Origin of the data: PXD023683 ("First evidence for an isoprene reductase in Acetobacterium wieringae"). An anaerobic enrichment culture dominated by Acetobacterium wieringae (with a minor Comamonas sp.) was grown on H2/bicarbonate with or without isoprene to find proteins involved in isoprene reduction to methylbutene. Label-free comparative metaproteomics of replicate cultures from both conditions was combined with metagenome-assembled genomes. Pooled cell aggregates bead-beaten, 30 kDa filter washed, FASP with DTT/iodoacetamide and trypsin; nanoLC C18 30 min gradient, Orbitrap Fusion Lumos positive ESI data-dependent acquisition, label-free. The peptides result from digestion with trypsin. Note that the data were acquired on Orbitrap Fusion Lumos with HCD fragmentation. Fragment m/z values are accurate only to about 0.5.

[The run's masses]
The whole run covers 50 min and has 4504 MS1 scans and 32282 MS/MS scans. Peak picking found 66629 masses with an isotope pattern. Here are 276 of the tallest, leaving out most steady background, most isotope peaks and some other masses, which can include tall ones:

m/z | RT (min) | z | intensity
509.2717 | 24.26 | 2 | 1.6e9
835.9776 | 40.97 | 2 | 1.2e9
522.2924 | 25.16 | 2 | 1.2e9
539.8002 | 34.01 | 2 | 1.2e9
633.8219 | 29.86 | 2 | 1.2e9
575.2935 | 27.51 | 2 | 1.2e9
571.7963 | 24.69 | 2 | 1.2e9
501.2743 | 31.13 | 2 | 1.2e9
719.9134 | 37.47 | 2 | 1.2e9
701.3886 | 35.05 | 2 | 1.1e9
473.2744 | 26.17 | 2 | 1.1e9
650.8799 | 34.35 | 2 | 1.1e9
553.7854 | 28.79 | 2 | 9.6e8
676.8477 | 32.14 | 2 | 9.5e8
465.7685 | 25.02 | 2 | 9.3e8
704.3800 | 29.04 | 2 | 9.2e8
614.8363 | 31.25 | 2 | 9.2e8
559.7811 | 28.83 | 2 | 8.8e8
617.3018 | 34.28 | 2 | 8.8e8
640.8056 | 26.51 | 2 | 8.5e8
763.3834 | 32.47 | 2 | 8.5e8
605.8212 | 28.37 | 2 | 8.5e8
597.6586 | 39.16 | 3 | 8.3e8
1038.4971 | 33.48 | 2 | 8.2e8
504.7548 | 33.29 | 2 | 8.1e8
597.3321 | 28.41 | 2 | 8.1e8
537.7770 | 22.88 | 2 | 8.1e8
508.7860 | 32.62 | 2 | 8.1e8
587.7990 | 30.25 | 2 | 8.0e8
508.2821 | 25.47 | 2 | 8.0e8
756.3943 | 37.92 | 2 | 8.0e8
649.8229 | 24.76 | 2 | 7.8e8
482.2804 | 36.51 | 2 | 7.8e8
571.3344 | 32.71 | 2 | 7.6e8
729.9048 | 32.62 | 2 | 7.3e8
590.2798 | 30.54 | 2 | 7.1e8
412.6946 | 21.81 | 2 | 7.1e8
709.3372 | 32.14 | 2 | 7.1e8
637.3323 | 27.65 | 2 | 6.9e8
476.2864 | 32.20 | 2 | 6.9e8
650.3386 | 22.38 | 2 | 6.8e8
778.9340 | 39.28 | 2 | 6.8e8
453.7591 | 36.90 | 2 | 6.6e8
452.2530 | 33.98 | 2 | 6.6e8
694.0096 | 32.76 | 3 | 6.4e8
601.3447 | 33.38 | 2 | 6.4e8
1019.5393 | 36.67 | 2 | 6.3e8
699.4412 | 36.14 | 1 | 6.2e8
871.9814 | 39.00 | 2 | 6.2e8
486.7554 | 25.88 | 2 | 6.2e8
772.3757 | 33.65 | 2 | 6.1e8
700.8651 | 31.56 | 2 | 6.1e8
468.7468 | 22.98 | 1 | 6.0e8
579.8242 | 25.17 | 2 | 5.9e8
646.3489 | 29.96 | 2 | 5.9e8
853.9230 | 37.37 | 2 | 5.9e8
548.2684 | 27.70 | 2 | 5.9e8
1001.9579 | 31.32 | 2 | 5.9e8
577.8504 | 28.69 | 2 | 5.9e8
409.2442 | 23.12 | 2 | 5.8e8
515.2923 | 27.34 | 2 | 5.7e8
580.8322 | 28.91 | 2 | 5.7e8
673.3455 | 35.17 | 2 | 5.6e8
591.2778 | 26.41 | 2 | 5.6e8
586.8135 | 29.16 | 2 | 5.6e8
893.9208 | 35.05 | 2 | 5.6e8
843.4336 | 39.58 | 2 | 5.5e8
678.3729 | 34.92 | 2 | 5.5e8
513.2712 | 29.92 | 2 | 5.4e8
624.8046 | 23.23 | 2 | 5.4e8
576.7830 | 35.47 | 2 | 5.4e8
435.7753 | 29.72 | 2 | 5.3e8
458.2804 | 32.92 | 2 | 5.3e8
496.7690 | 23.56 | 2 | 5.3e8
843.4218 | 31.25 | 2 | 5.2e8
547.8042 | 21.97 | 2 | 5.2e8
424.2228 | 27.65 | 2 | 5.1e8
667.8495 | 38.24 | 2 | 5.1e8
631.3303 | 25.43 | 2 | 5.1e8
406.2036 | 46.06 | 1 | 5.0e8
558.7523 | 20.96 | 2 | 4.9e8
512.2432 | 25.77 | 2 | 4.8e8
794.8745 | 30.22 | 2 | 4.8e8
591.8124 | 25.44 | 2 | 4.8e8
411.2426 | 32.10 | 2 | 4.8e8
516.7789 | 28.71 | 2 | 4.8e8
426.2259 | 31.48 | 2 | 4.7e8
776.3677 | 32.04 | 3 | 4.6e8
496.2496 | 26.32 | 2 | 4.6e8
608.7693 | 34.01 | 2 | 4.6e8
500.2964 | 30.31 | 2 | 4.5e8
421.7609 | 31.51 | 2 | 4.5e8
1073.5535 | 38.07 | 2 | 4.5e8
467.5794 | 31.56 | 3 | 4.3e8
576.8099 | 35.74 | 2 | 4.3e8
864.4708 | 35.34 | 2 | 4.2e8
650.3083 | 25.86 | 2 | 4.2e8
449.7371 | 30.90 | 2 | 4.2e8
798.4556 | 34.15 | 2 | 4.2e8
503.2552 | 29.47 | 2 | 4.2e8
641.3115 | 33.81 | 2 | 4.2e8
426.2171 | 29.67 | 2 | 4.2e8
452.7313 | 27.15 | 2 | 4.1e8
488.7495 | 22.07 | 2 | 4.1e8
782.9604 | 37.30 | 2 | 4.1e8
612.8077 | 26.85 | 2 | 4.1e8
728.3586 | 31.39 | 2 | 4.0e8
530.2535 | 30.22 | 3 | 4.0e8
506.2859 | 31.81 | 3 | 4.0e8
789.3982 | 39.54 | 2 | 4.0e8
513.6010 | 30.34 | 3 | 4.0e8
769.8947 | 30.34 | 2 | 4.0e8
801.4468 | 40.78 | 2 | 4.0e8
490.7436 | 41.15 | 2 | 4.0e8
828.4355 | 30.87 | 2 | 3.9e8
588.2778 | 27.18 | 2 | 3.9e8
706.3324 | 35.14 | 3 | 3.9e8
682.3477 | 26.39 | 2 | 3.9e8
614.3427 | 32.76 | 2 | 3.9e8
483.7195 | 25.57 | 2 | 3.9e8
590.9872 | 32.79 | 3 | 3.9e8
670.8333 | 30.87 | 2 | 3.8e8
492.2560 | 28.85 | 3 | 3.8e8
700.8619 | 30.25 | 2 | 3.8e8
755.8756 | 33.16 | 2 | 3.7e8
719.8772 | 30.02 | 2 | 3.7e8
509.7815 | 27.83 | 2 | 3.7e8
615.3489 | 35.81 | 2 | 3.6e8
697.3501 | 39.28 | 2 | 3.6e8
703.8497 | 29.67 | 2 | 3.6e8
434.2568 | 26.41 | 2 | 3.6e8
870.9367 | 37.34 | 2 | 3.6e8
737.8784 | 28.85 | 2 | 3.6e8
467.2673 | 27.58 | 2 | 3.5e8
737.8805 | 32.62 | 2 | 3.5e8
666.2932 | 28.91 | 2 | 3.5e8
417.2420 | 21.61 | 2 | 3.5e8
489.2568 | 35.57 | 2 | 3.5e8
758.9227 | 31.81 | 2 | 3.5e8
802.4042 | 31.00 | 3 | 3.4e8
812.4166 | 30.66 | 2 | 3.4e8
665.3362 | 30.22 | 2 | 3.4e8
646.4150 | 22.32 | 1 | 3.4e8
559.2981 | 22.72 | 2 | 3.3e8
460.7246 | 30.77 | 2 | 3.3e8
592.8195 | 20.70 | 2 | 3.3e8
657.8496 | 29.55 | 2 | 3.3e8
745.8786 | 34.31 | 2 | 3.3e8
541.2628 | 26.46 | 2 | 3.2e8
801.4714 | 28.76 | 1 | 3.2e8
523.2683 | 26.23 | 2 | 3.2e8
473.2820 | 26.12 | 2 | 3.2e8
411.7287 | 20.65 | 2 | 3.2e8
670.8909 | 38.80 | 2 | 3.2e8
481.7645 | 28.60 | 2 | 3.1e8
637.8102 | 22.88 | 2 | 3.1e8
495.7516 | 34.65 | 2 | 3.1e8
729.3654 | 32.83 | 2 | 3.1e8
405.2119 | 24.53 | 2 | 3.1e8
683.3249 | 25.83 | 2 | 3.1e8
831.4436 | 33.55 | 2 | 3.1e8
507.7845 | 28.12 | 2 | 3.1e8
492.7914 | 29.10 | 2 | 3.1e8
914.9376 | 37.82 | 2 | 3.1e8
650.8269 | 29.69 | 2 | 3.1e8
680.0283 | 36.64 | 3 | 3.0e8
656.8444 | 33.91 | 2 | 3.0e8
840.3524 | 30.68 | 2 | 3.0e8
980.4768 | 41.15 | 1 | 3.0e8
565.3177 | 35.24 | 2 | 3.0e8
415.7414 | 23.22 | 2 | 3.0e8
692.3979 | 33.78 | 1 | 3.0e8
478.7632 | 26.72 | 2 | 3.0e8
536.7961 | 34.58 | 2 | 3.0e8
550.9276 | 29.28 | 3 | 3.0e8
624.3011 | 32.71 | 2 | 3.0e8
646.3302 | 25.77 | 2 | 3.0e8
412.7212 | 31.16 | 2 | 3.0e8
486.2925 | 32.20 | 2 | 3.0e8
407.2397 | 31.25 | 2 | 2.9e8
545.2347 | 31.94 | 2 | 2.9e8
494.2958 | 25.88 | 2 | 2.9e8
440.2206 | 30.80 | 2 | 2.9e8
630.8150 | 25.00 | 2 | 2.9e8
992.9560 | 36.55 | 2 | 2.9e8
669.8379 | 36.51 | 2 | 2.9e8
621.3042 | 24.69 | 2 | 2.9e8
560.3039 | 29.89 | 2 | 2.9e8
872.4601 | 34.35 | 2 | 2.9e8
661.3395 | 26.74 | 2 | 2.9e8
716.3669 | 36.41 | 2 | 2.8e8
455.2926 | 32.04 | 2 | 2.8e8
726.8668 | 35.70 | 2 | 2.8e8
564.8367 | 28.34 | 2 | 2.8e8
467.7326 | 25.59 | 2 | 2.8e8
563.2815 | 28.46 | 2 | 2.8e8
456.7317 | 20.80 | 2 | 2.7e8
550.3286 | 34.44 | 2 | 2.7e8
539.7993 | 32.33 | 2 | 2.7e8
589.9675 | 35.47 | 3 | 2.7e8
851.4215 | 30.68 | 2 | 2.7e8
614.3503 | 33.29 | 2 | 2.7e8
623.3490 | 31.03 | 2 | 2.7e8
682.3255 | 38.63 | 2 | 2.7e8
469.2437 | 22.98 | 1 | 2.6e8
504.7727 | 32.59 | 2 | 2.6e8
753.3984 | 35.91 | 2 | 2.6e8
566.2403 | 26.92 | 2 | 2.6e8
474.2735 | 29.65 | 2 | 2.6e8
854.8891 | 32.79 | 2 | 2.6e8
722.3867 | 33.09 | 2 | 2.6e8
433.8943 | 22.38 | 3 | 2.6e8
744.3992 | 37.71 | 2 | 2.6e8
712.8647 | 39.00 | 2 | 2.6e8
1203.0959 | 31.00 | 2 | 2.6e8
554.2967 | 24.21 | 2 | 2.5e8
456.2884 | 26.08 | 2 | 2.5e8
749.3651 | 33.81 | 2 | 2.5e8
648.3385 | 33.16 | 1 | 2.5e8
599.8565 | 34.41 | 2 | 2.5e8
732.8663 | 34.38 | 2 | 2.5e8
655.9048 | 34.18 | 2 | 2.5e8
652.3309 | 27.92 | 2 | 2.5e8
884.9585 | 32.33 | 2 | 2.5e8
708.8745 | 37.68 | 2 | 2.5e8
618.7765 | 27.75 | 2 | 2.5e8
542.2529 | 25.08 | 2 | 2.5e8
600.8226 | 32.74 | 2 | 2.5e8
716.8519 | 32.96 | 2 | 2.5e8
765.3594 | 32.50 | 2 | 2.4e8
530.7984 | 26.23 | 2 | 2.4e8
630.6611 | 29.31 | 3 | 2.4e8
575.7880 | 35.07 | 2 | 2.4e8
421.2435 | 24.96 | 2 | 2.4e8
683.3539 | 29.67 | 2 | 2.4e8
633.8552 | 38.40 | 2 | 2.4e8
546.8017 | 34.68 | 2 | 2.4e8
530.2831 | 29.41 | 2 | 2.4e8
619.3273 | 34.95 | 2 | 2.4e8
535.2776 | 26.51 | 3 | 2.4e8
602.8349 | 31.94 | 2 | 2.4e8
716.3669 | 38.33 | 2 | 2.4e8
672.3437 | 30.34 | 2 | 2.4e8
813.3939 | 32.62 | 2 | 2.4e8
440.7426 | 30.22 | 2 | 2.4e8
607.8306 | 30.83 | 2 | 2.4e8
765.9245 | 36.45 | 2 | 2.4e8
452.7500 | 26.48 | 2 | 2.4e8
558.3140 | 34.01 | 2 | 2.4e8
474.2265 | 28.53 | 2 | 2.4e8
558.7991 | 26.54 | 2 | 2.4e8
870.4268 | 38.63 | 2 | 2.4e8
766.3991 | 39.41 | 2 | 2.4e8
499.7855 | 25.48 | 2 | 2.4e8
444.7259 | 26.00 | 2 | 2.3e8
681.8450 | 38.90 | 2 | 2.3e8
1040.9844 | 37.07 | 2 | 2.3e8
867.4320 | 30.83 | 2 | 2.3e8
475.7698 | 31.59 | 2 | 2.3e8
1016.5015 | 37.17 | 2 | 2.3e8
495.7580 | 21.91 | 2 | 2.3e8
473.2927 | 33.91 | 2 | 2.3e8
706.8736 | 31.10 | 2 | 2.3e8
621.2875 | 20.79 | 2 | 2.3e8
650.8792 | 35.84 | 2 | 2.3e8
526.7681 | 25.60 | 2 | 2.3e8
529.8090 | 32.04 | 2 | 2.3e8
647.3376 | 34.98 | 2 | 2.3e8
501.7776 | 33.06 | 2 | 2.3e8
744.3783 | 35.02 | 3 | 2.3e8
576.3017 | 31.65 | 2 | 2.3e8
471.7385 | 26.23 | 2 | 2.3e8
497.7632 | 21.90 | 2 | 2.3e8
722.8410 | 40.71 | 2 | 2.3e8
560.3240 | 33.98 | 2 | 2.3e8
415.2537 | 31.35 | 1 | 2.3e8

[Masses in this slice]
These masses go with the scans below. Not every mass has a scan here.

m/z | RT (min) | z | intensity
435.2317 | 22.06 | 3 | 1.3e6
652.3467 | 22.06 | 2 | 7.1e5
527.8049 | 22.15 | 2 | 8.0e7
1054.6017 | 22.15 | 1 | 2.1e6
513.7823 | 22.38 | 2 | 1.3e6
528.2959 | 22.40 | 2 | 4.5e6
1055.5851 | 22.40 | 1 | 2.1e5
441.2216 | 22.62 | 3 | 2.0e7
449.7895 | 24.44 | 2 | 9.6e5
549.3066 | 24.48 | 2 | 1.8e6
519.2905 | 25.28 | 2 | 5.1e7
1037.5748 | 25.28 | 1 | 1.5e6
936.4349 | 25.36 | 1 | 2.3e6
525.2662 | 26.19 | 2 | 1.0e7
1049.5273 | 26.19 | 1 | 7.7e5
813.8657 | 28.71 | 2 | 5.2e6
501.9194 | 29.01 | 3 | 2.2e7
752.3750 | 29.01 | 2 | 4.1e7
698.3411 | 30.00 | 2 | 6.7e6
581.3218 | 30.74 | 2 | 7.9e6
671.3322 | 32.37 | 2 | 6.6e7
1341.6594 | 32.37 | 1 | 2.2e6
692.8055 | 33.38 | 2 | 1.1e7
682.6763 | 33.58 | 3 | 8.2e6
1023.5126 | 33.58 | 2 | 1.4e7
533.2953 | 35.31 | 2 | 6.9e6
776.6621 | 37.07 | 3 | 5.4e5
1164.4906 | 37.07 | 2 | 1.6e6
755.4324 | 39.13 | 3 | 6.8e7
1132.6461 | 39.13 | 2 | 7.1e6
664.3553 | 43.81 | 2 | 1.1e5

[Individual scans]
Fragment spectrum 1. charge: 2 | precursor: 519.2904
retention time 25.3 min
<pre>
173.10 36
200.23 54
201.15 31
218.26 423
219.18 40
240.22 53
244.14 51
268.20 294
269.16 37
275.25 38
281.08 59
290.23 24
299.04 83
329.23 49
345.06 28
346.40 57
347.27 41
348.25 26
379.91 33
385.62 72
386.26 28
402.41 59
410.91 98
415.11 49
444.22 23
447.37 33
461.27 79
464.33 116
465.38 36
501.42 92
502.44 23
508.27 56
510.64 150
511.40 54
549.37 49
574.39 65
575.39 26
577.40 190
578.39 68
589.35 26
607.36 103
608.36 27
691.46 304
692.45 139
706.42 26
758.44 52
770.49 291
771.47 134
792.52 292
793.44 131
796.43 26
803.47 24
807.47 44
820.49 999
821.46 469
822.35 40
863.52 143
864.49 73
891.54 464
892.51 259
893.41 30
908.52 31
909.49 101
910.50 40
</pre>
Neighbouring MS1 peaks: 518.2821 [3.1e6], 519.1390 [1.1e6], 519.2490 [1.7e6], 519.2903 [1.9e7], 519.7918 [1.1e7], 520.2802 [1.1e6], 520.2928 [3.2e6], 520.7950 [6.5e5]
ID: (pyro)-QRPVINEAK
Probability correct: 0.99
Explained peaks: 218.26 [y2]; 461.27 [y4]; 574.39 [y5]; 770.49 [y7]; 268.20 [b2]; 464.33 [b4]; 577.40 [b5]; 691.46 [b6]; 820.49 [b7]; 410.91 [b7^2]; 891.54 [b8]; 200.23 [y2-18]; 329.23 [y3-18]; 444.22 [y4-17]; 908.52 [y8-18]; 909.49 [y8-17]; 447.37 [b4-17]; 803.47 [b7-17]; 240.22 [a2]; 549.37 [a5]; 792.52 [a7]; 863.52 [a8]; 510.64 [prec-18^2]; 465.38 [b4 iso1]; 575.39 [y5 iso1]; 578.39 [b5 iso1]; 692.45 [b6 iso1]; 771.47 [y7 iso1]; 821.46 [b7 iso1]; 892.51 [b8 iso1]; 910.50 [y8-17 iso1]

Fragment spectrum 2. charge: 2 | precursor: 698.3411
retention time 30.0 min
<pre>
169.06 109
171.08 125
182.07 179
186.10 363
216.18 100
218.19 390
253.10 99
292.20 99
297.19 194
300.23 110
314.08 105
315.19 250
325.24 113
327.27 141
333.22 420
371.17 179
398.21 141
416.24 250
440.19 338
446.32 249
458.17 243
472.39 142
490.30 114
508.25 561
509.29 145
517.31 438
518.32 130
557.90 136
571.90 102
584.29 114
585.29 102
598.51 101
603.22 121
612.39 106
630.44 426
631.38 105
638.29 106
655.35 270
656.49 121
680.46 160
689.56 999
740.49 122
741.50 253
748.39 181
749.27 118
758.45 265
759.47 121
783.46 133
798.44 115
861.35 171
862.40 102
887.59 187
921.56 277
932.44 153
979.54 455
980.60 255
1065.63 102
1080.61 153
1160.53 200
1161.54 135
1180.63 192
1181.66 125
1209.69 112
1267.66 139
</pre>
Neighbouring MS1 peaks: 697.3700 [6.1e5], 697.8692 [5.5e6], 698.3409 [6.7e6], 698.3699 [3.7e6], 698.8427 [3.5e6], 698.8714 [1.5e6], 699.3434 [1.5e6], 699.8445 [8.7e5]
ID: QSDGSYQAIIDAK
Probability correct: 0.80
Also possible: QSDGSYQIAIDAK (prob. 0.20)
Two adjacent residues could be the other way round.
Explained peaks, assuming the first: 218.19 [y2]; 333.22 [y3]; 446.32 [y4]; 630.44 [y6]; 758.45 [y7]; 921.56 [y8]; 1065.63 [y10]; 1180.63 [y11]; 1267.66 [y12]; 216.18 [b2]; 638.29 [b6]; 315.19 [y3-18]; 612.39 [y6-18]; 740.49 [y7-18]; 741.50 [y7-17]; 314.08 [b3-17]; 371.17 [b4-17]; 458.17 [b5-17]; 748.39 [b7-18]; 932.44 [b9-18]; 1160.53 [b11-18]; 689.56 [prec-18^2]; 631.38 [y6 iso1]; 759.47 [y7 iso1]; 1181.66 [y11 iso1]

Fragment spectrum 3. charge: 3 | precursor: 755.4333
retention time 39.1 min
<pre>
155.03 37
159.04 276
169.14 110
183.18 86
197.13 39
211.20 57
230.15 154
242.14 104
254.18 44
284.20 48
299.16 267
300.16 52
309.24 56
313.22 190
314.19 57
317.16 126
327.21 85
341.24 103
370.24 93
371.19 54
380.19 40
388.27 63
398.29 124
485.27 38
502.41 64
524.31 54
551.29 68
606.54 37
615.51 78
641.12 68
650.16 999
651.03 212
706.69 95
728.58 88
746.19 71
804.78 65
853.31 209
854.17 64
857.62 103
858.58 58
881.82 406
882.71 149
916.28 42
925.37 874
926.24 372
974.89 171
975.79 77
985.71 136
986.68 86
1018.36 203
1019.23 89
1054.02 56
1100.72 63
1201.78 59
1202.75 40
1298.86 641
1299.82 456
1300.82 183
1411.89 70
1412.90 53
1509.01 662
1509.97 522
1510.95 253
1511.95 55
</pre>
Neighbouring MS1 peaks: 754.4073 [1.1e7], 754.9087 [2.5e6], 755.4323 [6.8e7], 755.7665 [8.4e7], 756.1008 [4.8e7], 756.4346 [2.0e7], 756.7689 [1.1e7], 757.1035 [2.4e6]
ID: TGASVSGPVPLPTDKEIITILR
Probability correct: 0.99
Explained peaks: 502.41 [y4]; 615.51 [y5]; 728.58 [y6]; 857.62 [y7]; 985.71 [y8]; 1100.72 [y9]; 1201.78 [y10]; 1298.86 [y11]; 650.16 [y11^2]; 1411.89 [y12]; 706.69 [y12^2]; 1509.01 [y13]; 804.78 [y14^2]; 881.82 [y16^2]; 925.37 [y17^2]; 974.89 [y18^2]; 1018.36 [y19^2]; 1054.02 [y20^2]; 159.04 [b2]; 230.15 [b3]; 317.16 [b4]; 746.19 [y13-18^2]; 916.28 [y17-18^2]; 299.16 [b4-18]; 398.29 [b5-18]; 388.27 [a5]; 853.31 [y15^2 or b10]; 858.58 [y7 iso1]; 986.68 [y8 iso1]; 1202.75 [y10 iso1]; 1299.82 [y11 iso1]; 1412.90 [y12 iso1]; 1509.97 [y13 iso1]

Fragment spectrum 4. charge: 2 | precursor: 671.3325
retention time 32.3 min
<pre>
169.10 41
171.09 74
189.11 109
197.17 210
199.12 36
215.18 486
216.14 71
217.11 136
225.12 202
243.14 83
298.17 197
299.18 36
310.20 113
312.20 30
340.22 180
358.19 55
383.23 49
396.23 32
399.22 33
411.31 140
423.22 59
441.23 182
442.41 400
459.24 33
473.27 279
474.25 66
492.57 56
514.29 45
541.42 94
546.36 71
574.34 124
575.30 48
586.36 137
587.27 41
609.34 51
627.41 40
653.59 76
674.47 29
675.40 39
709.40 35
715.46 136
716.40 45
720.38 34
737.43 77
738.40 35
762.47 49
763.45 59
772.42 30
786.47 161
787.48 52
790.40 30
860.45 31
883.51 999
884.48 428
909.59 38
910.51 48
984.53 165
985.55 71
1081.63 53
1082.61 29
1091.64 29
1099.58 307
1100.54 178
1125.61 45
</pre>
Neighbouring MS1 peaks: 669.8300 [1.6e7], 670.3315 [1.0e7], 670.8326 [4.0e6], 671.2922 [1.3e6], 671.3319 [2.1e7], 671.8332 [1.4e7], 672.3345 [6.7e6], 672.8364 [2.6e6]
ID: ELDTPAEIYYK
Probability correct: 0.99
Explained peaks: 310.20 [y2]; 473.27 [y3]; 586.36 [y4]; 715.46 [y5]; 786.47 [y6]; 883.51 [y7]; 442.41 [y7^2]; 984.53 [y8]; 1099.58 [y9]; 243.14 [b2]; 358.19 [b3]; 459.24 [b4]; 627.41 [b6]; 1081.63 [y9-18]; 541.42 [y9-18^2]; 225.12 [b2-18]; 340.22 [b3-18]; 441.23 [b4-18]; 609.34 [b6-18]; 215.18 [a2]; 474.25 [y3 iso1]; 587.27 [y4 iso1]; 716.40 [y5 iso1]; 787.48 [y6 iso1]; 884.48 [y7 iso1]; 985.55 [y8 iso1]; 1100.54 [y9 iso1]

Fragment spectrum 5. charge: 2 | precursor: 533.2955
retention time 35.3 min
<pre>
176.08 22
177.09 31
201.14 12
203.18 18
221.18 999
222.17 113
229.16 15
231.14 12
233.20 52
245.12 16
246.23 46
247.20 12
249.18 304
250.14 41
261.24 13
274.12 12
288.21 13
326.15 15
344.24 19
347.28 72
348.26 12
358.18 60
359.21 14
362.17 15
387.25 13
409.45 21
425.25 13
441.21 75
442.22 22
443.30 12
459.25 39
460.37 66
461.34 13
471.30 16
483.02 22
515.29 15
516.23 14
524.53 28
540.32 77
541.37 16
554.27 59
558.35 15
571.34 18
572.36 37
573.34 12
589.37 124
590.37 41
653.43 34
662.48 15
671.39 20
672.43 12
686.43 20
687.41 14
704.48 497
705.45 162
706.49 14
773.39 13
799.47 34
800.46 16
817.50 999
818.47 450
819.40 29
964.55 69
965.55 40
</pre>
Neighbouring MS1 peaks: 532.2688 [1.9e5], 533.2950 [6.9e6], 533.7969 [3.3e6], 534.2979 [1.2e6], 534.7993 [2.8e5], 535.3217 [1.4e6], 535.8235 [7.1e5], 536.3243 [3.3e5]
ID: TFIDELTVK
Probability correct: 0.99
Explained peaks: 246.23 [y2]; 347.28 [y3]; 460.37 [y4]; 589.37 [y5]; 704.48 [y6]; 817.50 [y7]; 409.45 [y7^2]; 964.55 [y8]; 483.02 [y8^2]; 249.18 [b2]; 572.36 [y5-17]; 686.43 [y6-18]; 799.47 [y7-18]; 459.25 [b4-18]; 221.18 [a2]; 524.53 [prec-18^2]; 461.34 [y4 iso1]; 573.34 [y5-17 iso1]; 590.37 [y5 iso1]; 705.45 [y6 iso1]; 818.47 [y7 iso1]; 965.55 [y8 iso1]

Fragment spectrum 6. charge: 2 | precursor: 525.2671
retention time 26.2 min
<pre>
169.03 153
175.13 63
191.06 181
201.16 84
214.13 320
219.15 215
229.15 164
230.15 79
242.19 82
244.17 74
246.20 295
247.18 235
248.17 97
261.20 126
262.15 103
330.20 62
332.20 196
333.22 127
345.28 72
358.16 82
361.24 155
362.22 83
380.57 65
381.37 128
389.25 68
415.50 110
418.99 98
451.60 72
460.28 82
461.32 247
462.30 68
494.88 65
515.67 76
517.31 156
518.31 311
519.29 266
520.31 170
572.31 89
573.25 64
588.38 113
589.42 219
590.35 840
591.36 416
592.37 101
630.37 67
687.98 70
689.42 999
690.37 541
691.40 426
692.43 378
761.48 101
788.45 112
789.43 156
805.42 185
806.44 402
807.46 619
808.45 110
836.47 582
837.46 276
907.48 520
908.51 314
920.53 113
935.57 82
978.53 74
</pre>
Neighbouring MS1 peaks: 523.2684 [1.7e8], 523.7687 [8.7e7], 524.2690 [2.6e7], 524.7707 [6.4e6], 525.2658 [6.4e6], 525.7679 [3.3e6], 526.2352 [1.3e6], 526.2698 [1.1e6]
ID: AAAFVEEANK
Probability correct: 0.99
Explained peaks: 261.20 [y2]; 332.20 [y3]; 461.32 [y4]; 590.35 [y5]; 689.42 [y6]; 345.28 [y6^2]; 836.47 [y7]; 418.99 [y7^2]; 907.48 [y8]; 978.53 [y9]; 214.13 [b3]; 361.24 [b4]; 460.28 [b5]; 589.42 [b6]; 789.43 [b8]; 244.17 [y2-17]; 761.48 [a8]; 462.30 [y4 iso1]; 591.36 [y5 iso1]; 690.37 [y6 iso1]; 837.46 [y7 iso1]; 908.51 [y8 iso1]

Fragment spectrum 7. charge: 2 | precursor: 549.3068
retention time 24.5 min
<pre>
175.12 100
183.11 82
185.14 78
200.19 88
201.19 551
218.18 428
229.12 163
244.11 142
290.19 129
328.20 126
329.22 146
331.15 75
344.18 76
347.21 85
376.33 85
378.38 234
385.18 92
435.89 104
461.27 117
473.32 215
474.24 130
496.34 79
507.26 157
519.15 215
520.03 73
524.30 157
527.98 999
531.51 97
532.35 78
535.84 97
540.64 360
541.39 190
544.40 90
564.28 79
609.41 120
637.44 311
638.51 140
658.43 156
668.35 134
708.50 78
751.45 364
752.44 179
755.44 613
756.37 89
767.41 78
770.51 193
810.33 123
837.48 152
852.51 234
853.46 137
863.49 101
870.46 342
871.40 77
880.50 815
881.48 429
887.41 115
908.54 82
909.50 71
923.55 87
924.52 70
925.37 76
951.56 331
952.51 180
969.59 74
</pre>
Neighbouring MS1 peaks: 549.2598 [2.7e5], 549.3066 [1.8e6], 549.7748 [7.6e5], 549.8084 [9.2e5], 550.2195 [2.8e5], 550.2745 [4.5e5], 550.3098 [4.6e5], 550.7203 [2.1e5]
Relative to scan 1, the neutral mass is about 60.03 Da heavier. Recurring here: scan 1's y2, y4 and y7. Shifted by that mass: that scan's b2 to 328.20, b4 to 524.30, b5 to 637.44, b6 to 751.45, b7 to 880.50.
ID: (carb)-QRPVINEAK
Probability correct: 0.80
Explained peaks: 218.18 [y2]; 347.21 [y3]; 461.27 [y4]; 770.51 [y7]; 328.20 [b2]; 524.30 [b4]; 637.44 [b5]; 751.45 [b6]; 880.50 [b7]; 951.56 [b8]; 200.19 [y2-18]; 201.19 [y2-17]; 329.22 [y3-18]; 908.54 [y8-18]; 507.26 [b4-17]; 863.49 [b7-17]; 496.34 [a4]; 609.41 [a5]; 852.51 [a7]; 923.55 [a8]; 540.64 [prec-18^2]; 638.51 [b5 iso1]; 881.48 [b7 iso1]; 952.51 [b8 iso1]

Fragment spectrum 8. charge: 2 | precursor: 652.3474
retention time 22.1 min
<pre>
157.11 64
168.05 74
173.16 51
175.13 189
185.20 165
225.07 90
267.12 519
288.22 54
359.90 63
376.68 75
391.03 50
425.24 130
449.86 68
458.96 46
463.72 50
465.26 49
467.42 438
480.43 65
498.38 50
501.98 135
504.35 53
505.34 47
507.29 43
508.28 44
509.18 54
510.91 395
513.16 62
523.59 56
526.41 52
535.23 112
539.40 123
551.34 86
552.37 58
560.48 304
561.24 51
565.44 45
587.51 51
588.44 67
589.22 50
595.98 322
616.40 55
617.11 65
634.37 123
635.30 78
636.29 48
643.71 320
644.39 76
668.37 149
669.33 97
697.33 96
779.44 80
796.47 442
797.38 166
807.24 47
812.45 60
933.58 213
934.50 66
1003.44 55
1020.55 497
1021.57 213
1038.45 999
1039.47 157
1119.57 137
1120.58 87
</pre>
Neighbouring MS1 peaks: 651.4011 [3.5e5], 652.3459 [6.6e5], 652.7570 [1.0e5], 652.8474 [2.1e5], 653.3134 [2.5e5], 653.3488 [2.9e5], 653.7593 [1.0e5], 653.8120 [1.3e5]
ID: LAVSHQENHIR
Probability correct: 0.99
Explained peaks: 175.13 [y1]; 288.22 [y2]; 425.24 [y3]; 539.40 [y4]; 668.37 [y5]; 796.47 [y6]; 933.58 [y7]; 467.42 [y7^2]; 1020.55 [y8]; 510.91 [y8^2]; 1119.57 [y9]; 560.48 [y9^2]; 595.98 [y10^2]; 185.20 [b2]; 508.28 [b5]; 779.44 [y6-17]; 1003.44 [y8-17]; 501.98 [y8-18^2]; 551.34 [y9-18^2]; 480.43 [a5]; 643.71 [prec-18^2]; 797.38 [y6 iso1]; 934.50 [y7 iso1]; 1021.57 [y8 iso1]; 1120.58 [y9 iso1]

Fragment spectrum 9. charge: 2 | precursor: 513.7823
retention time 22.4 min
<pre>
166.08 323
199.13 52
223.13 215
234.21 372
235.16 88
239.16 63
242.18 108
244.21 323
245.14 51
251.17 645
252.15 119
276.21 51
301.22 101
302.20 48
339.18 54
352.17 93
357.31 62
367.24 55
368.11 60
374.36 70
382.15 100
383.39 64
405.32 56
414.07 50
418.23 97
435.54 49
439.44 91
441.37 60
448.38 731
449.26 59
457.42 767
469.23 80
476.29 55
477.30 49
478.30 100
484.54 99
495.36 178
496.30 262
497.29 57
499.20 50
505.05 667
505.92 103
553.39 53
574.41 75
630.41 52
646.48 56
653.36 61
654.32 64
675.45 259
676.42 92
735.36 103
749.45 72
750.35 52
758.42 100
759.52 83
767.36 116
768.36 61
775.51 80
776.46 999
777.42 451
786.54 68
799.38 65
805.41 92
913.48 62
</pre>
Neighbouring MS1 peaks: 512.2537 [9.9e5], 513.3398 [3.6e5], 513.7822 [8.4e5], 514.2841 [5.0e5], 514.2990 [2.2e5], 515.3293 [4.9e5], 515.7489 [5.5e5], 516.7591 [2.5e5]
ID: IHTTAENLK
Probability correct: 0.99
Explained peaks: 374.36 [y3]; 574.41 [y5]; 675.45 [y6]; 776.46 [y7]; 913.48 [y8]; 457.42 [y8^2]; 251.17 [b2]; 352.17 [b3]; 653.36 [b6]; 767.36 [b7]; 242.18 [y2-18]; 357.31 [y3-17]; 758.42 [y7-18]; 448.38 [y8-18^2]; 749.45 [b7-18]; 223.13 [a2]; 496.30 [a5]; 505.05 [prec-18^2]; 676.42 [y6 iso1]; 768.36 [b7 iso1]; 777.42 [y7 iso1]

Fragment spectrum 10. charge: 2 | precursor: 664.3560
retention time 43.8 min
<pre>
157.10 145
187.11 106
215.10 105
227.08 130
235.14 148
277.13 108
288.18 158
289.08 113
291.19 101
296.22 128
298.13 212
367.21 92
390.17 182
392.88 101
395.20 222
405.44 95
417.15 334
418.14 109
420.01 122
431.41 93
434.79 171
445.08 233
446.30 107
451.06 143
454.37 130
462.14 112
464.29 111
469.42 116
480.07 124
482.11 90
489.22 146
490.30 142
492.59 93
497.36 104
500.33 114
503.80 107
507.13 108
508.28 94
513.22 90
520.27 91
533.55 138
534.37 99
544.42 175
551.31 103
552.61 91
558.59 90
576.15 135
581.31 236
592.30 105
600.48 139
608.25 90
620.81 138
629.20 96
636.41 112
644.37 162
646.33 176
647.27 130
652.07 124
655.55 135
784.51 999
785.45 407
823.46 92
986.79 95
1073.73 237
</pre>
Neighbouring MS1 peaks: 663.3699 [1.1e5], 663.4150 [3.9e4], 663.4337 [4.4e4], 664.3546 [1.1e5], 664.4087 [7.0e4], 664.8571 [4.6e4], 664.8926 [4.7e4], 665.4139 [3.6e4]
ID: not identified

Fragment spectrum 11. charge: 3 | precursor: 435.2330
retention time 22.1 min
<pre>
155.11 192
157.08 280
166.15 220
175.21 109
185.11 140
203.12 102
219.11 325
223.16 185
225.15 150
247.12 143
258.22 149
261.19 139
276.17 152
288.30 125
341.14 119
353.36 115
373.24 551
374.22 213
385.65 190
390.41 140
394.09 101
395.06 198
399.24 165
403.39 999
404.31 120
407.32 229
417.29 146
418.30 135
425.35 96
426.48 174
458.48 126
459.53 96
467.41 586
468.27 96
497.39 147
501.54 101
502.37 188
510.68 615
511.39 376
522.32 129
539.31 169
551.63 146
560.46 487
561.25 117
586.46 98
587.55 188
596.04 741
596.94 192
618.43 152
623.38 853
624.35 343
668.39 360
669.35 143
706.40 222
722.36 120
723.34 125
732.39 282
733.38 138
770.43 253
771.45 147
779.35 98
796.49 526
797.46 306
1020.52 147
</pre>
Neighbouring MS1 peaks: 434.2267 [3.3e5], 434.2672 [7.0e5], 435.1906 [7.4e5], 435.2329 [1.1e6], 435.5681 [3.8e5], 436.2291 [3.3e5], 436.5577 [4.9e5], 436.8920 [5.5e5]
The same neutral mass as scan 8, at another charge and at about the same time. The peaks in common include scan 8's y4, y5, y6, y7^2, y8, y8^2, y9^2 and y10^2.
ID: LAVSHQENHIR
Probability correct: 0.99
Explained peaks: 175.21 [y1]; 288.30 [y2]; 425.35 [y3]; 539.31 [y4]; 668.39 [y5]; 796.49 [y6]; 467.41 [y7^2]; 1020.52 [y8]; 510.68 [y8^2]; 341.14 [y8^3]; 560.46 [y9^2]; 596.04 [y10^2]; 185.11 [b2]; 407.32 [y3-18]; 522.32 [y4-17]; 157.08 [a2 or y1-18]; 669.35 [y5 iso1]; 797.46 [y6 iso1]

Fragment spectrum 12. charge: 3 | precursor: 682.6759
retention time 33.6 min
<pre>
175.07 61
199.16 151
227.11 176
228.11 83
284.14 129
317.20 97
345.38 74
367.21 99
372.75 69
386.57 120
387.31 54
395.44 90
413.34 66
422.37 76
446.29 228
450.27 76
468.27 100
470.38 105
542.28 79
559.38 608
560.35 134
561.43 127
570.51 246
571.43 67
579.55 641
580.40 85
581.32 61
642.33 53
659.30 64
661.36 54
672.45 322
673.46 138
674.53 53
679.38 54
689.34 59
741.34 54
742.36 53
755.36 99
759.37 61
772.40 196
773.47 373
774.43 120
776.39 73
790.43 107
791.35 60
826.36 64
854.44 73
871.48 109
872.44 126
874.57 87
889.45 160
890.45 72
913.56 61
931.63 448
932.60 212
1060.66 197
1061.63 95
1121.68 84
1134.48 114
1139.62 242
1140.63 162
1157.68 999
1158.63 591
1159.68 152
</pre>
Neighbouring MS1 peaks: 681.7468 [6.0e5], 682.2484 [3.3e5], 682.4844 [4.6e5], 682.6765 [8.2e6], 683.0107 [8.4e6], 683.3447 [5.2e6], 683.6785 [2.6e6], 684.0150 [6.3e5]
ID: INGQEM(ox)TVPEGTTILEAAR
Probability correct: 0.99
Explained peaks: 175.07 [y1]; 317.20 [y3]; 446.29 [y4]; 559.38 [y5]; 672.45 [y6]; 773.47 [y7]; 387.31 [y7^2]; 874.57 [y8]; 931.63 [y9]; 1060.66 [y10]; 1157.68 [y11]; 579.55 [y11^2]; 413.34 [b4]; 542.28 [b5]; 689.34 [b6]; 790.43 [b7]; 889.45 [b8]; 913.56 [y9-18]; 1139.62 [y11-18]; 570.51 [y11-18^2]; 772.40 [b7-18]; 871.48 [b8-18]; 661.36 [a6]; 872.44 [b8-17 or y16-18^2]; 560.35 [y5 iso1]; 673.46 [y6 iso1]; 774.43 [y7 iso1]; 791.35 [b7 iso1]; 890.45 [b8 iso1]; 932.60 [y9 iso1]; 1061.63 [y10 iso1]; 1140.63 [y11-18 iso1]; 1158.63 [y11 iso1]

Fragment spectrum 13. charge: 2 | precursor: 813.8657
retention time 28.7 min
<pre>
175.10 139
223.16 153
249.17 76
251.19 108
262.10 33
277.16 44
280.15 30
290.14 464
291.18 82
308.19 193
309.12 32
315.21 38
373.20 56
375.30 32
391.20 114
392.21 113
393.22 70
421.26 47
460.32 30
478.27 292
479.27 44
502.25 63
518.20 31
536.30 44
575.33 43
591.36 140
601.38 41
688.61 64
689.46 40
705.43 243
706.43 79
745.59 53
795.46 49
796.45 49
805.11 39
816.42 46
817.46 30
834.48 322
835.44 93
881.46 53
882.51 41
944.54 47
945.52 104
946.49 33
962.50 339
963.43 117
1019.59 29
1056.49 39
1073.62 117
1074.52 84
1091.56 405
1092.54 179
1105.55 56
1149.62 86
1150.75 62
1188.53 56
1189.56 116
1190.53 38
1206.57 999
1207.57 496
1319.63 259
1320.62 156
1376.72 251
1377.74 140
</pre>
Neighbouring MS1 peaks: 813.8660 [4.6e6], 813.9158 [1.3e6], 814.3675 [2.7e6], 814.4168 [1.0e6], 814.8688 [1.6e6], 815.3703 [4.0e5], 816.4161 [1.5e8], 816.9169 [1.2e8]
ID: GSYLDEQENLSTDR
Probability correct: 0.99
Explained peaks: 175.10 [y1]; 391.20 [y3]; 478.27 [y4]; 591.36 [y5]; 705.43 [y6]; 834.48 [y7]; 962.50 [y8]; 1091.56 [y9]; 1206.57 [y10]; 1319.63 [y11]; 308.19 [b3]; 421.26 [b4]; 536.30 [b5]; 1149.62 [b10]; 373.20 [y3-18]; 460.32 [y4-18]; 816.42 [y7-18]; 944.54 [y8-18]; 945.52 [y8-17]; 1073.62 [y9-18]; 1188.53 [y10-18]; 1189.56 [y10-17]; 518.20 [b5-18]; 280.15 [a3]; 290.14 [y2 or b3-18]; 805.11 [prec-18^2]; 479.27 [y4 iso1]; 706.43 [y6 iso1]; 835.44 [y7 iso1]; 946.49 [y8-17 iso1]; 963.43 [y8 iso1]; 1092.54 [y9 iso1]; 1150.75 [b10 iso1]; 1190.53 [y10-17 iso1]; 1207.57 [y10 iso1]

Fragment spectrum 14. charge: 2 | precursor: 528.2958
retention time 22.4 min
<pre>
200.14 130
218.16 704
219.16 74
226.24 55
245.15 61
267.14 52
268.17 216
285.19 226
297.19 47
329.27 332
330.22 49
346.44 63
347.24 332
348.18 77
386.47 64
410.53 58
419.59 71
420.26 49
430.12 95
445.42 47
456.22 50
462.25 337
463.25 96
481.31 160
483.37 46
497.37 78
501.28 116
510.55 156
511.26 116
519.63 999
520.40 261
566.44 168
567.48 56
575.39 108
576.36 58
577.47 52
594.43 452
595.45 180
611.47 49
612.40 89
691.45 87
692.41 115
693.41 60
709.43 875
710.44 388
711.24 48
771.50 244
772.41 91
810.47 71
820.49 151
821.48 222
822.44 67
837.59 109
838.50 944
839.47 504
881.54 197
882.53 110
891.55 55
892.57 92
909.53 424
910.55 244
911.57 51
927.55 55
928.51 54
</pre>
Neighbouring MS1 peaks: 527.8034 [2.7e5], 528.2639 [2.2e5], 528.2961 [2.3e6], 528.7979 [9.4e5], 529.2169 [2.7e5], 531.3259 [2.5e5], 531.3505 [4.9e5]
Against scan 1, this peptide measures about 18.01 Da heavier. Recurring here: scan 1's y2. Shifted by that mass: that scan's b6 to 709.43, b7 to 838.50, b8 to 909.53.
ID: QRPVIN(deam)EAK
Probability correct: 0.99
Explained peaks: 218.16 [y2]; 347.24 [y3]; 462.25 [y4]; 575.39 [y5]; 771.50 [y7]; 927.55 [y8]; 285.19 [b2]; 481.31 [b4]; 594.43 [b5]; 709.43 [b6]; 838.50 [b7]; 909.53 [b8]; 200.14 [y2-18]; 267.14 [b2-18]; 268.17 [b2-17]; 691.45 [b6-18]; 692.41 [b6-17]; 820.49 [b7-18]; 821.48 [b7-17]; 891.55 [b8-18]; 892.57 [b8-17]; 566.44 [a5]; 810.47 [a7]; 881.54 [a8]; 519.63 [prec-18^2]; 463.25 [y4 iso1]; 595.45 [b5 iso1]; 693.41 [b6-17 iso1]; 710.44 [b6 iso1]; 772.41 [y7 iso1]; 822.44 [b7-17 iso1]; 839.47 [b7 iso1]

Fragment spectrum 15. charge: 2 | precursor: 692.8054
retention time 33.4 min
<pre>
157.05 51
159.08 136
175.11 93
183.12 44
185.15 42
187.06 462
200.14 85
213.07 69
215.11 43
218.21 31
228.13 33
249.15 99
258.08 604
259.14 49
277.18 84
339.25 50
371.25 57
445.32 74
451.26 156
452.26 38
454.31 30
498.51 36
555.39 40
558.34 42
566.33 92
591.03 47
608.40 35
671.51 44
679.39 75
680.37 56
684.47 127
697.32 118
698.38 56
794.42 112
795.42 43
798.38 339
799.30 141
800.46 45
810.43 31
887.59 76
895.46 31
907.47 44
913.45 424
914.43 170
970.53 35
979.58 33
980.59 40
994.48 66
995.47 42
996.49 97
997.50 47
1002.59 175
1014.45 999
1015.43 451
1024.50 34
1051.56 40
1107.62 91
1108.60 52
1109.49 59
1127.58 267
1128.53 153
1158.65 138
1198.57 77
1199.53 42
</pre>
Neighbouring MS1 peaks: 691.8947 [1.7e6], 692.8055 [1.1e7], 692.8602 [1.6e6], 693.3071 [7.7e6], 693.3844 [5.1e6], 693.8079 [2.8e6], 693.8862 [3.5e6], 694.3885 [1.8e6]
ID: DAALTDTMDFER
Probability correct: 0.99
Explained peaks: 175.11 [y1]; 451.26 [y3]; 566.33 [y4]; 697.32 [y5]; 798.38 [y6]; 913.45 [y7]; 1014.45 [y8]; 1127.58 [y9]; 1198.57 [y10]; 187.06 [b2]; 258.08 [b3]; 371.25 [b4]; 157.05 [y1-18]; 679.39 [y5-18]; 895.46 [y7-18]; 996.49 [y8-18]; 1109.49 [y9-18]; 454.31 [b5-18]; 159.08 [a2]; 452.26 [y3 iso1]; 698.38 [y5 iso1]; 799.30 [y6 iso1]; 914.43 [y7 iso1]; 1015.43 [y8 iso1]; 1128.53 [y9 iso1]; 1199.53 [y10 iso1]

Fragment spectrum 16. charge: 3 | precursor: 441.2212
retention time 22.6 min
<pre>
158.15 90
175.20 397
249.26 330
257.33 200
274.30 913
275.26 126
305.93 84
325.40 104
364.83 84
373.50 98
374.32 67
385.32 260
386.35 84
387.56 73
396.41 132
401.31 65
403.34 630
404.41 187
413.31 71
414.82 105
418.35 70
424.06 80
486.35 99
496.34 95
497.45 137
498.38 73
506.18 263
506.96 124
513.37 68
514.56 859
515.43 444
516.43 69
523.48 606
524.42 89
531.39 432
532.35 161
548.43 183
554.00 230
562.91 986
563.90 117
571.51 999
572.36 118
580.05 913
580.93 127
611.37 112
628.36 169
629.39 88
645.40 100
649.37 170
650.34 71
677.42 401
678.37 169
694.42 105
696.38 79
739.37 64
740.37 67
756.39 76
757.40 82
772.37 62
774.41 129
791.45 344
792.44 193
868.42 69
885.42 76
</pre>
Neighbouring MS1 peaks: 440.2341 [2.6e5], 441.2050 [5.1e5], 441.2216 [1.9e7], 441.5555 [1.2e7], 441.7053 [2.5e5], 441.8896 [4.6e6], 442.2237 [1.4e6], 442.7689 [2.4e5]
ID: YLRDENQEVR
Probability correct: 0.99
Explained peaks: 175.20 [y1]; 274.30 [y2]; 403.34 [y3]; 531.39 [y4]; 645.40 [y5]; 774.41 [y6]; 523.48 [y8^2]; 580.05 [y9^2]; 548.43 [b4]; 677.42 [b5]; 791.45 [b6]; 396.41 [b6^2]; 158.15 [y1-17]; 385.32 [y3-18]; 513.37 [y4-18]; 628.36 [y5-17]; 756.39 [y6-18]; 757.40 [y6-17]; 249.26 [a2]; 386.35 [y3-18 iso1]; 404.41 [y3 iso1]; 532.35 [y4 iso1]; 629.39 [y5-17 iso1]; 678.37 [b5 iso1]; 792.44 [b6 iso1]

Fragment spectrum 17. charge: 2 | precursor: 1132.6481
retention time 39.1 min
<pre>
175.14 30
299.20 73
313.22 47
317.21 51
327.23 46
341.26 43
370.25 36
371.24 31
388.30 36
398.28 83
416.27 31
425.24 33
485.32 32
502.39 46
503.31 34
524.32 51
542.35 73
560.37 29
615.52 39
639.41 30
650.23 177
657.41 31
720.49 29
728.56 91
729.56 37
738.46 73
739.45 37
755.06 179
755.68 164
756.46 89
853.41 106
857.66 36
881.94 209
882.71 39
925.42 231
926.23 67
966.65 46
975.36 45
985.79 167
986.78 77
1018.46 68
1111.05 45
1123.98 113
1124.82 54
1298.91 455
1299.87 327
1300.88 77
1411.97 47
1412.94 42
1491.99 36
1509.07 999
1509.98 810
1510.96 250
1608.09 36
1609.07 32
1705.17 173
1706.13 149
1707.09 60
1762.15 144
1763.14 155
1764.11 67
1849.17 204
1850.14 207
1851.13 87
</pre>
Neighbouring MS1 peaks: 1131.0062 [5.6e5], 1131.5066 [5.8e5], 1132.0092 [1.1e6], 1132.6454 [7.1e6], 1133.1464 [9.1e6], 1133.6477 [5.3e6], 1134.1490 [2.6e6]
Same neutral mass as scan 3, in a different charge state and at about the same time. The peaks in common include scan 3's y7, y8, y11, y11^2, y12, y13, y16^2 and y17^2.
ID: TGASVSGPVPLPTDKEIITILR
Probability correct: 0.99
Explained peaks: 175.14 [y1]; 502.39 [y4]; 615.52 [y5]; 728.56 [y6]; 857.66 [y7]; 985.79 [y8]; 1298.91 [y11]; 650.23 [y11^2]; 1411.97 [y12]; 1509.07 [y13]; 755.06 [y13^2]; 1608.09 [y14]; 1705.17 [y15]; 1762.15 [y16]; 881.94 [y16^2]; 1849.17 [y17]; 925.42 [y17^2]; 317.21 [b4]; 416.27 [b5]; 503.31 [b6]; 560.37 [b7]; 657.41 [b8]; 756.46 [b9]; 966.65 [b11]; 1491.99 [y13-17]; 299.20 [b4-18]; 398.28 [b5-18]; 485.32 [b6-18]; 542.35 [b7-18]; 639.41 [b8-18]; 738.46 [b9-18]; 388.30 [a5]; 853.41 [b10 or y15^2]; 1123.98 [prec-18^2]; 729.56 [y6 iso1]; 986.78 [y8 iso1]; 1299.87 [y11 iso1]; 1412.94 [y12 iso1]; 1509.98 [y13 iso1]; 1609.07 [y14 iso1]; 1706.13 [y15 iso1]; 1850.14 [y17 iso1]

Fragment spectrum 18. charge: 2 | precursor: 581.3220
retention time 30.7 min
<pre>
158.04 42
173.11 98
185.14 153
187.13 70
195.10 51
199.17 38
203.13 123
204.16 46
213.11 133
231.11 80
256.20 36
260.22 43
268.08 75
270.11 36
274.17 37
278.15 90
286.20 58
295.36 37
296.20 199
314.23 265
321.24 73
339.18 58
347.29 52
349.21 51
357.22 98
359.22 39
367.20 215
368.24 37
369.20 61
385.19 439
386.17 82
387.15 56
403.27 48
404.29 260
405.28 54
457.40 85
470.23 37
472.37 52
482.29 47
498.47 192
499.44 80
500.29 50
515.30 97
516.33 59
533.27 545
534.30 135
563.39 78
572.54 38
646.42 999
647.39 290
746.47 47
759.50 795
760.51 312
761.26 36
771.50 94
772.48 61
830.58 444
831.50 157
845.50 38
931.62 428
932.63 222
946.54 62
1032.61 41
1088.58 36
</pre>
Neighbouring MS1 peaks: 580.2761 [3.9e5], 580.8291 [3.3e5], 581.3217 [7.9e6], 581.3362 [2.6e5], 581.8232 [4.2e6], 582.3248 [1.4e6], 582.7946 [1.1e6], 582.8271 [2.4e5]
ID: ETTALIEGSIK
Probability correct: 0.99
Explained peaks: 260.22 [y2]; 347.29 [y3]; 404.29 [y4]; 533.27 [y5]; 646.42 [y6]; 759.50 [y7]; 830.58 [y8]; 931.62 [y9]; 1032.61 [y10]; 231.11 [b2]; 403.27 [b4]; 515.30 [y5-18]; 457.40 [y9-18^2]; 213.11 [b2-18]; 314.23 [b3-18]; 385.19 [b4-18]; 203.13 [a2]; 572.54 [prec-18^2]; 386.17 [b4-18 iso1]; 405.28 [y4 iso1]; 534.30 [y5 iso1]; 647.39 [y6 iso1]; 760.51 [y7 iso1]; 831.50 [y8 iso1]; 932.63 [y9 iso1]

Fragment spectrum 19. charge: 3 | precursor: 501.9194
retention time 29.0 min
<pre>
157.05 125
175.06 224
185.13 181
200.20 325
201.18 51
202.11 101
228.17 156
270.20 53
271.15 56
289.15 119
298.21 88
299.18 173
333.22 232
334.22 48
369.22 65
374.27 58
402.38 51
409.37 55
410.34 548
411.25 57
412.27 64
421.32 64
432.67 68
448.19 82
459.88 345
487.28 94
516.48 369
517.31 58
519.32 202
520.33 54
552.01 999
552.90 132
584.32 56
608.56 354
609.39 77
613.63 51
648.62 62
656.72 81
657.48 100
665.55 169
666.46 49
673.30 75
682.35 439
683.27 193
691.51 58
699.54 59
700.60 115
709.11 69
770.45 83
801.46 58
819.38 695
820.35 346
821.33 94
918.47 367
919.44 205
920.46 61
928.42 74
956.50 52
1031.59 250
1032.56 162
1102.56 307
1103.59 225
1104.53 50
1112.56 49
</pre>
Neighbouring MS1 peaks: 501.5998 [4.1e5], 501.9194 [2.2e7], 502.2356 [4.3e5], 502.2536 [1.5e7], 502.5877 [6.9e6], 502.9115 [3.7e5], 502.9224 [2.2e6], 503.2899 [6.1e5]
ID: SSNIALVHYADGEK
Probability correct: 0.99
Explained peaks: 333.22 [y3]; 448.19 [y4]; 519.32 [y5]; 682.35 [y6]; 819.38 [y7]; 410.34 [y7^2]; 918.47 [y8]; 459.88 [y8^2]; 1031.59 [y9]; 516.48 [y9^2]; 1102.56 [y10]; 552.01 [y10^2]; 608.56 [y11^2]; 665.55 [y12^2]; 709.11 [y13^2]; 175.06 [b2]; 289.15 [b3]; 402.38 [b4]; 801.46 [y7-18]; 157.05 [b2-18]; 271.15 [b3-18]; 374.27 [a4]; 520.33 [y5 iso1]; 683.27 [y6 iso1]; 820.35 [y7 iso1]; 919.44 [y8 iso1]; 1032.56 [y9 iso1]; 1103.59 [y10 iso1]

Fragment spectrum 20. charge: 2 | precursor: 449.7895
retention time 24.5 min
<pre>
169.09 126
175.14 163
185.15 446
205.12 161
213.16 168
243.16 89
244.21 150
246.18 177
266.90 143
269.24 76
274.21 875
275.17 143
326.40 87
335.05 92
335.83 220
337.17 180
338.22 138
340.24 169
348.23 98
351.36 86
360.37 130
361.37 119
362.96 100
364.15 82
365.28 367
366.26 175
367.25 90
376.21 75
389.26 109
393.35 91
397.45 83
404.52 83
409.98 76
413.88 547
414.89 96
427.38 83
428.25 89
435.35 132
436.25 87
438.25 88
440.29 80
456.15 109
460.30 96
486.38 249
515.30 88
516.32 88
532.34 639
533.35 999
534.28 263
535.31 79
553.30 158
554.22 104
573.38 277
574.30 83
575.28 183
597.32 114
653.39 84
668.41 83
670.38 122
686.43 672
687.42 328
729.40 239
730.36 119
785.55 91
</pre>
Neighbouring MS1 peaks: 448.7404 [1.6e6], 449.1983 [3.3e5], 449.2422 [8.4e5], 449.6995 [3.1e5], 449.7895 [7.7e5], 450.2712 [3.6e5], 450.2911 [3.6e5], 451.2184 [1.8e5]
ID: LVLSPNKK
Probability correct: 0.90
Explained peaks: 275.17 [y2]; 389.26 [y3]; 486.38 [y4]; 573.38 [y5]; 686.43 [y6]; 785.55 [y7]; 393.35 [y7^2]; 213.16 [b2]; 668.41 [y6-18]; 185.15 [a2]; 574.30 [y5 iso1]; 687.42 [y6 iso1]

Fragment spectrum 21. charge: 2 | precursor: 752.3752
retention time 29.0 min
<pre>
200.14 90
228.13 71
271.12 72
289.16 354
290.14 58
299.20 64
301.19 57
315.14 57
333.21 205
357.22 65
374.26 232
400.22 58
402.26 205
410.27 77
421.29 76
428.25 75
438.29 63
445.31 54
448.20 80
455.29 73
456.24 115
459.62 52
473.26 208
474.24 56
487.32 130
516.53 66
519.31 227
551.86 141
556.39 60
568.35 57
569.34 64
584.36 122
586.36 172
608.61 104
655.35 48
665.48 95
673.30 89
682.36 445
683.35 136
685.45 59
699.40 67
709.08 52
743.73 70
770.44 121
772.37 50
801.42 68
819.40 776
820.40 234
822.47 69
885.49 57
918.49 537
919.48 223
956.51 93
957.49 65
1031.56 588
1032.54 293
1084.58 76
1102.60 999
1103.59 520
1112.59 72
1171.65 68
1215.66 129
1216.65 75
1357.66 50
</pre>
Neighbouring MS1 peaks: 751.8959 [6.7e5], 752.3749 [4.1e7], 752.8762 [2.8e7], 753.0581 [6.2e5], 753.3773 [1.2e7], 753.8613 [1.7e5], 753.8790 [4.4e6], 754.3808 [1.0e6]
Same neutral mass as scan 19, at another charge and at about the same time. The peaks in common include that scan's y8, y9, y9^2, y10, y10^2, y11^2, y12^2 and y13^2.
ID: SSNIALVHYADGEK
Probability correct: 0.99
Explained peaks: 333.21 [y3]; 448.20 [y4]; 519.31 [y5]; 682.36 [y6]; 819.40 [y7]; 410.27 [y7^2]; 918.49 [y8]; 1031.56 [y9]; 516.53 [y9^2]; 1102.60 [y10]; 551.86 [y10^2]; 1215.66 [y11]; 608.61 [y11^2]; 665.48 [y12^2]; 709.08 [y13^2]; 289.16 [b3]; 402.26 [b4]; 473.26 [b5]; 586.36 [b6]; 685.45 [b7]; 822.47 [b8]; 1171.65 [b11]; 1357.66 [b13]; 315.14 [y3-18]; 801.42 [y7-18]; 1084.58 [y10-18]; 271.12 [b3-18]; 455.29 [b5-18]; 456.24 [b5-17]; 568.35 [b6-18]; 569.34 [b6-17]; 374.26 [a4]; 445.31 [a5]; 474.24 [b5 iso1]; 683.35 [y6 iso1]; 820.40 [y7 iso1]; 919.48 [y8 iso1]; 1032.54 [y9 iso1]; 1103.59 [y10 iso1]; 1216.65 [y11 iso1]

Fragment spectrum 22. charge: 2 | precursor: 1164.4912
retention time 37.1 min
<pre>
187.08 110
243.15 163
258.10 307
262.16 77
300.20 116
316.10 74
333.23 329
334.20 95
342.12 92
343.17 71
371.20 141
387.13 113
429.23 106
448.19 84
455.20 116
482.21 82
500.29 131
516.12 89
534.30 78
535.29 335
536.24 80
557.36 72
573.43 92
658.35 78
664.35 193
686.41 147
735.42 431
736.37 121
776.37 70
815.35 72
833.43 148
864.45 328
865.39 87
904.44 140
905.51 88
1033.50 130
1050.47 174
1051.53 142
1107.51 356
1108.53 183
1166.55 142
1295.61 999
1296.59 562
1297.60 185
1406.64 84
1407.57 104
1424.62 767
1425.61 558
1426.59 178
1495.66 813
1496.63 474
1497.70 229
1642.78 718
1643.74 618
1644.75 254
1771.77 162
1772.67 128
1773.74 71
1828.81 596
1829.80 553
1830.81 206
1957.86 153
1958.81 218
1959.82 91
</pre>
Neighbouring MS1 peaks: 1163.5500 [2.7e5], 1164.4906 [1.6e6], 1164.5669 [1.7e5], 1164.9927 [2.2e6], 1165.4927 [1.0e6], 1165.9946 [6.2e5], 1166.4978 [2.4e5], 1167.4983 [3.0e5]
ID: AGELEGEFAEMGGWEAESDASR
Probability correct: 0.99
Explained peaks: 262.16 [y2]; 333.23 [y3]; 448.19 [y4]; 535.29 [y5]; 664.35 [y6]; 735.42 [y7]; 864.45 [y8]; 1050.47 [y9]; 1107.51 [y10]; 1295.61 [y12]; 1424.62 [y13]; 1495.66 [y14]; 1642.78 [y15]; 1771.77 [y16]; 1828.81 [y17]; 1957.86 [y18]; 258.10 [b3]; 371.20 [b4]; 500.29 [b5]; 557.36 [b6]; 686.41 [b7]; 833.43 [b8]; 904.44 [b9]; 1033.50 [b10]; 316.10 [y3-17]; 1406.64 [y13-18]; 1407.57 [y13-17]; 482.21 [b5-18]; 815.35 [b8-18]; 658.35 [a7]; 536.24 [y5 iso1]; 736.37 [y7 iso1]; 865.39 [y8 iso1]; 905.51 [b9 iso1]; 1051.53 [y9 iso1]; 1108.53 [y10 iso1]; 1296.59 [y12 iso1]; 1425.61 [y13 iso1]; 1496.63 [y14 iso1]; 1643.74 [y15 iso1]; 1772.67 [y16 iso1]; 1829.80 [y17 iso1]; 1958.81 [y18 iso1]

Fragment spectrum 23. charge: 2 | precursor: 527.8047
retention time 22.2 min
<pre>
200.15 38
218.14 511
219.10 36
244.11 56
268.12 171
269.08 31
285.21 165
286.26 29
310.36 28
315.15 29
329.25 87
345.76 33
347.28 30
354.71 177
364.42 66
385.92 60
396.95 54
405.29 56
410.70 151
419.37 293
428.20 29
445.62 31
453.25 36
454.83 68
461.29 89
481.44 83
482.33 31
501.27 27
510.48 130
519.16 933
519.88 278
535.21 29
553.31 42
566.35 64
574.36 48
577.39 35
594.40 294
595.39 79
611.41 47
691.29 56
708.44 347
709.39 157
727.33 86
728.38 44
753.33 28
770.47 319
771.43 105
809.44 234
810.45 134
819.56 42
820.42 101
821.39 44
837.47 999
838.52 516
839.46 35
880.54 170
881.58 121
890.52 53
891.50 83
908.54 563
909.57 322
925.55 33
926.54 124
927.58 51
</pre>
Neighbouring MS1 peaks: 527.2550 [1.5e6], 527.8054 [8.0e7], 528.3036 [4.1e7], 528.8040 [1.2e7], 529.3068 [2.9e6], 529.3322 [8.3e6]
Against scan 14, the neutral mass is about 0.98 Da lighter. Shared peaks include scan 14's b2, b4, b5, y2 and y3.
ID: QRPVINEAK
Probability correct: 0.99
Explained peaks: 218.14 [y2]; 347.28 [y3]; 461.29 [y4]; 574.36 [y5]; 770.47 [y7]; 926.54 [y8]; 285.21 [b2]; 481.44 [b4]; 594.40 [b5]; 708.44 [b6]; 354.71 [b6^2]; 837.47 [b7]; 419.37 [b7^2]; 908.54 [b8]; 200.15 [y2-18]; 329.25 [y3-18]; 268.12 [b2-17]; 577.39 [b5-17]; 819.56 [b7-18]; 820.42 [b7-17]; 890.52 [b8-18]; 891.50 [b8-17]; 809.44 [a7]; 880.54 [a8]; 519.16 [prec-18^2]; 482.33 [b4 iso1]; 595.39 [b5 iso1]; 709.39 [b6 iso1]; 771.43 [y7 iso1]; 821.39 [b7-17 iso1]; 838.52 [b7 iso1]; 909.57 [b8 iso1]; 927.58 [y8 iso1]

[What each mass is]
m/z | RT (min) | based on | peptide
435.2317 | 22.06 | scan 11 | LAVSHQENHIR
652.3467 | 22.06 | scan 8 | LAVSHQENHIR
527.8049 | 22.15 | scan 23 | QRPVINEAK
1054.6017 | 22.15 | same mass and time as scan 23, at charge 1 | QRPVINEAK
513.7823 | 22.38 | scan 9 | IHTTAENLK
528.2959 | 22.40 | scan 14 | QRPVIN(deam)EAK
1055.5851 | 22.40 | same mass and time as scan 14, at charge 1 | QRPVIN(deam)EAK
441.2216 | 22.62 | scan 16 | YLRDENQEVR
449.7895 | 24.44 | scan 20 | LVLSPNKK
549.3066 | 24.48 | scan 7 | (carb)-QRPVINEAK (uncertain)
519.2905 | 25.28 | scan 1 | (pyro)-QRPVINEAK
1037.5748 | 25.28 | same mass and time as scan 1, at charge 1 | (pyro)-QRPVINEAK
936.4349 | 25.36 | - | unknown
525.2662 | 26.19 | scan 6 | AAAFVEEANK
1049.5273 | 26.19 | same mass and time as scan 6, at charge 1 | AAAFVEEANK
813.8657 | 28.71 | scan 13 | GSYLDEQENLSTDR
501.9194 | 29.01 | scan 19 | SSNIALVHYADGEK
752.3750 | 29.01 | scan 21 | SSNIALVHYADGEK
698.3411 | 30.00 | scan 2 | QSDGSYQAIIDAK (uncertain)
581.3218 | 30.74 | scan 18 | ETTALIEGSIK
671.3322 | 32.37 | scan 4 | ELDTPAEIYYK
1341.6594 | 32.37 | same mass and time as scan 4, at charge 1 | ELDTPAEIYYK
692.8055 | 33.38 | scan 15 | DAALTDTMDFER
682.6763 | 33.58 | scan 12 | INGQEM(ox)TVPEGTTILEAAR
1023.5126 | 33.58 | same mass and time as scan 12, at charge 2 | INGQEM(ox)TVPEGTTILEAAR
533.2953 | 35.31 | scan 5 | TFIDELTVK
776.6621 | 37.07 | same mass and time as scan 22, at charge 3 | AGELEGEFAEMGGWEAESDASR
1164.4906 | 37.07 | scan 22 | AGELEGEFAEMGGWEAESDASR
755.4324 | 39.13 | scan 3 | TGASVSGPVPLPTDKEIITILR
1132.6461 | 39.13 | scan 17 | TGASVSGPVPLPTDKEIITILR
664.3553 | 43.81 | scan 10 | unknown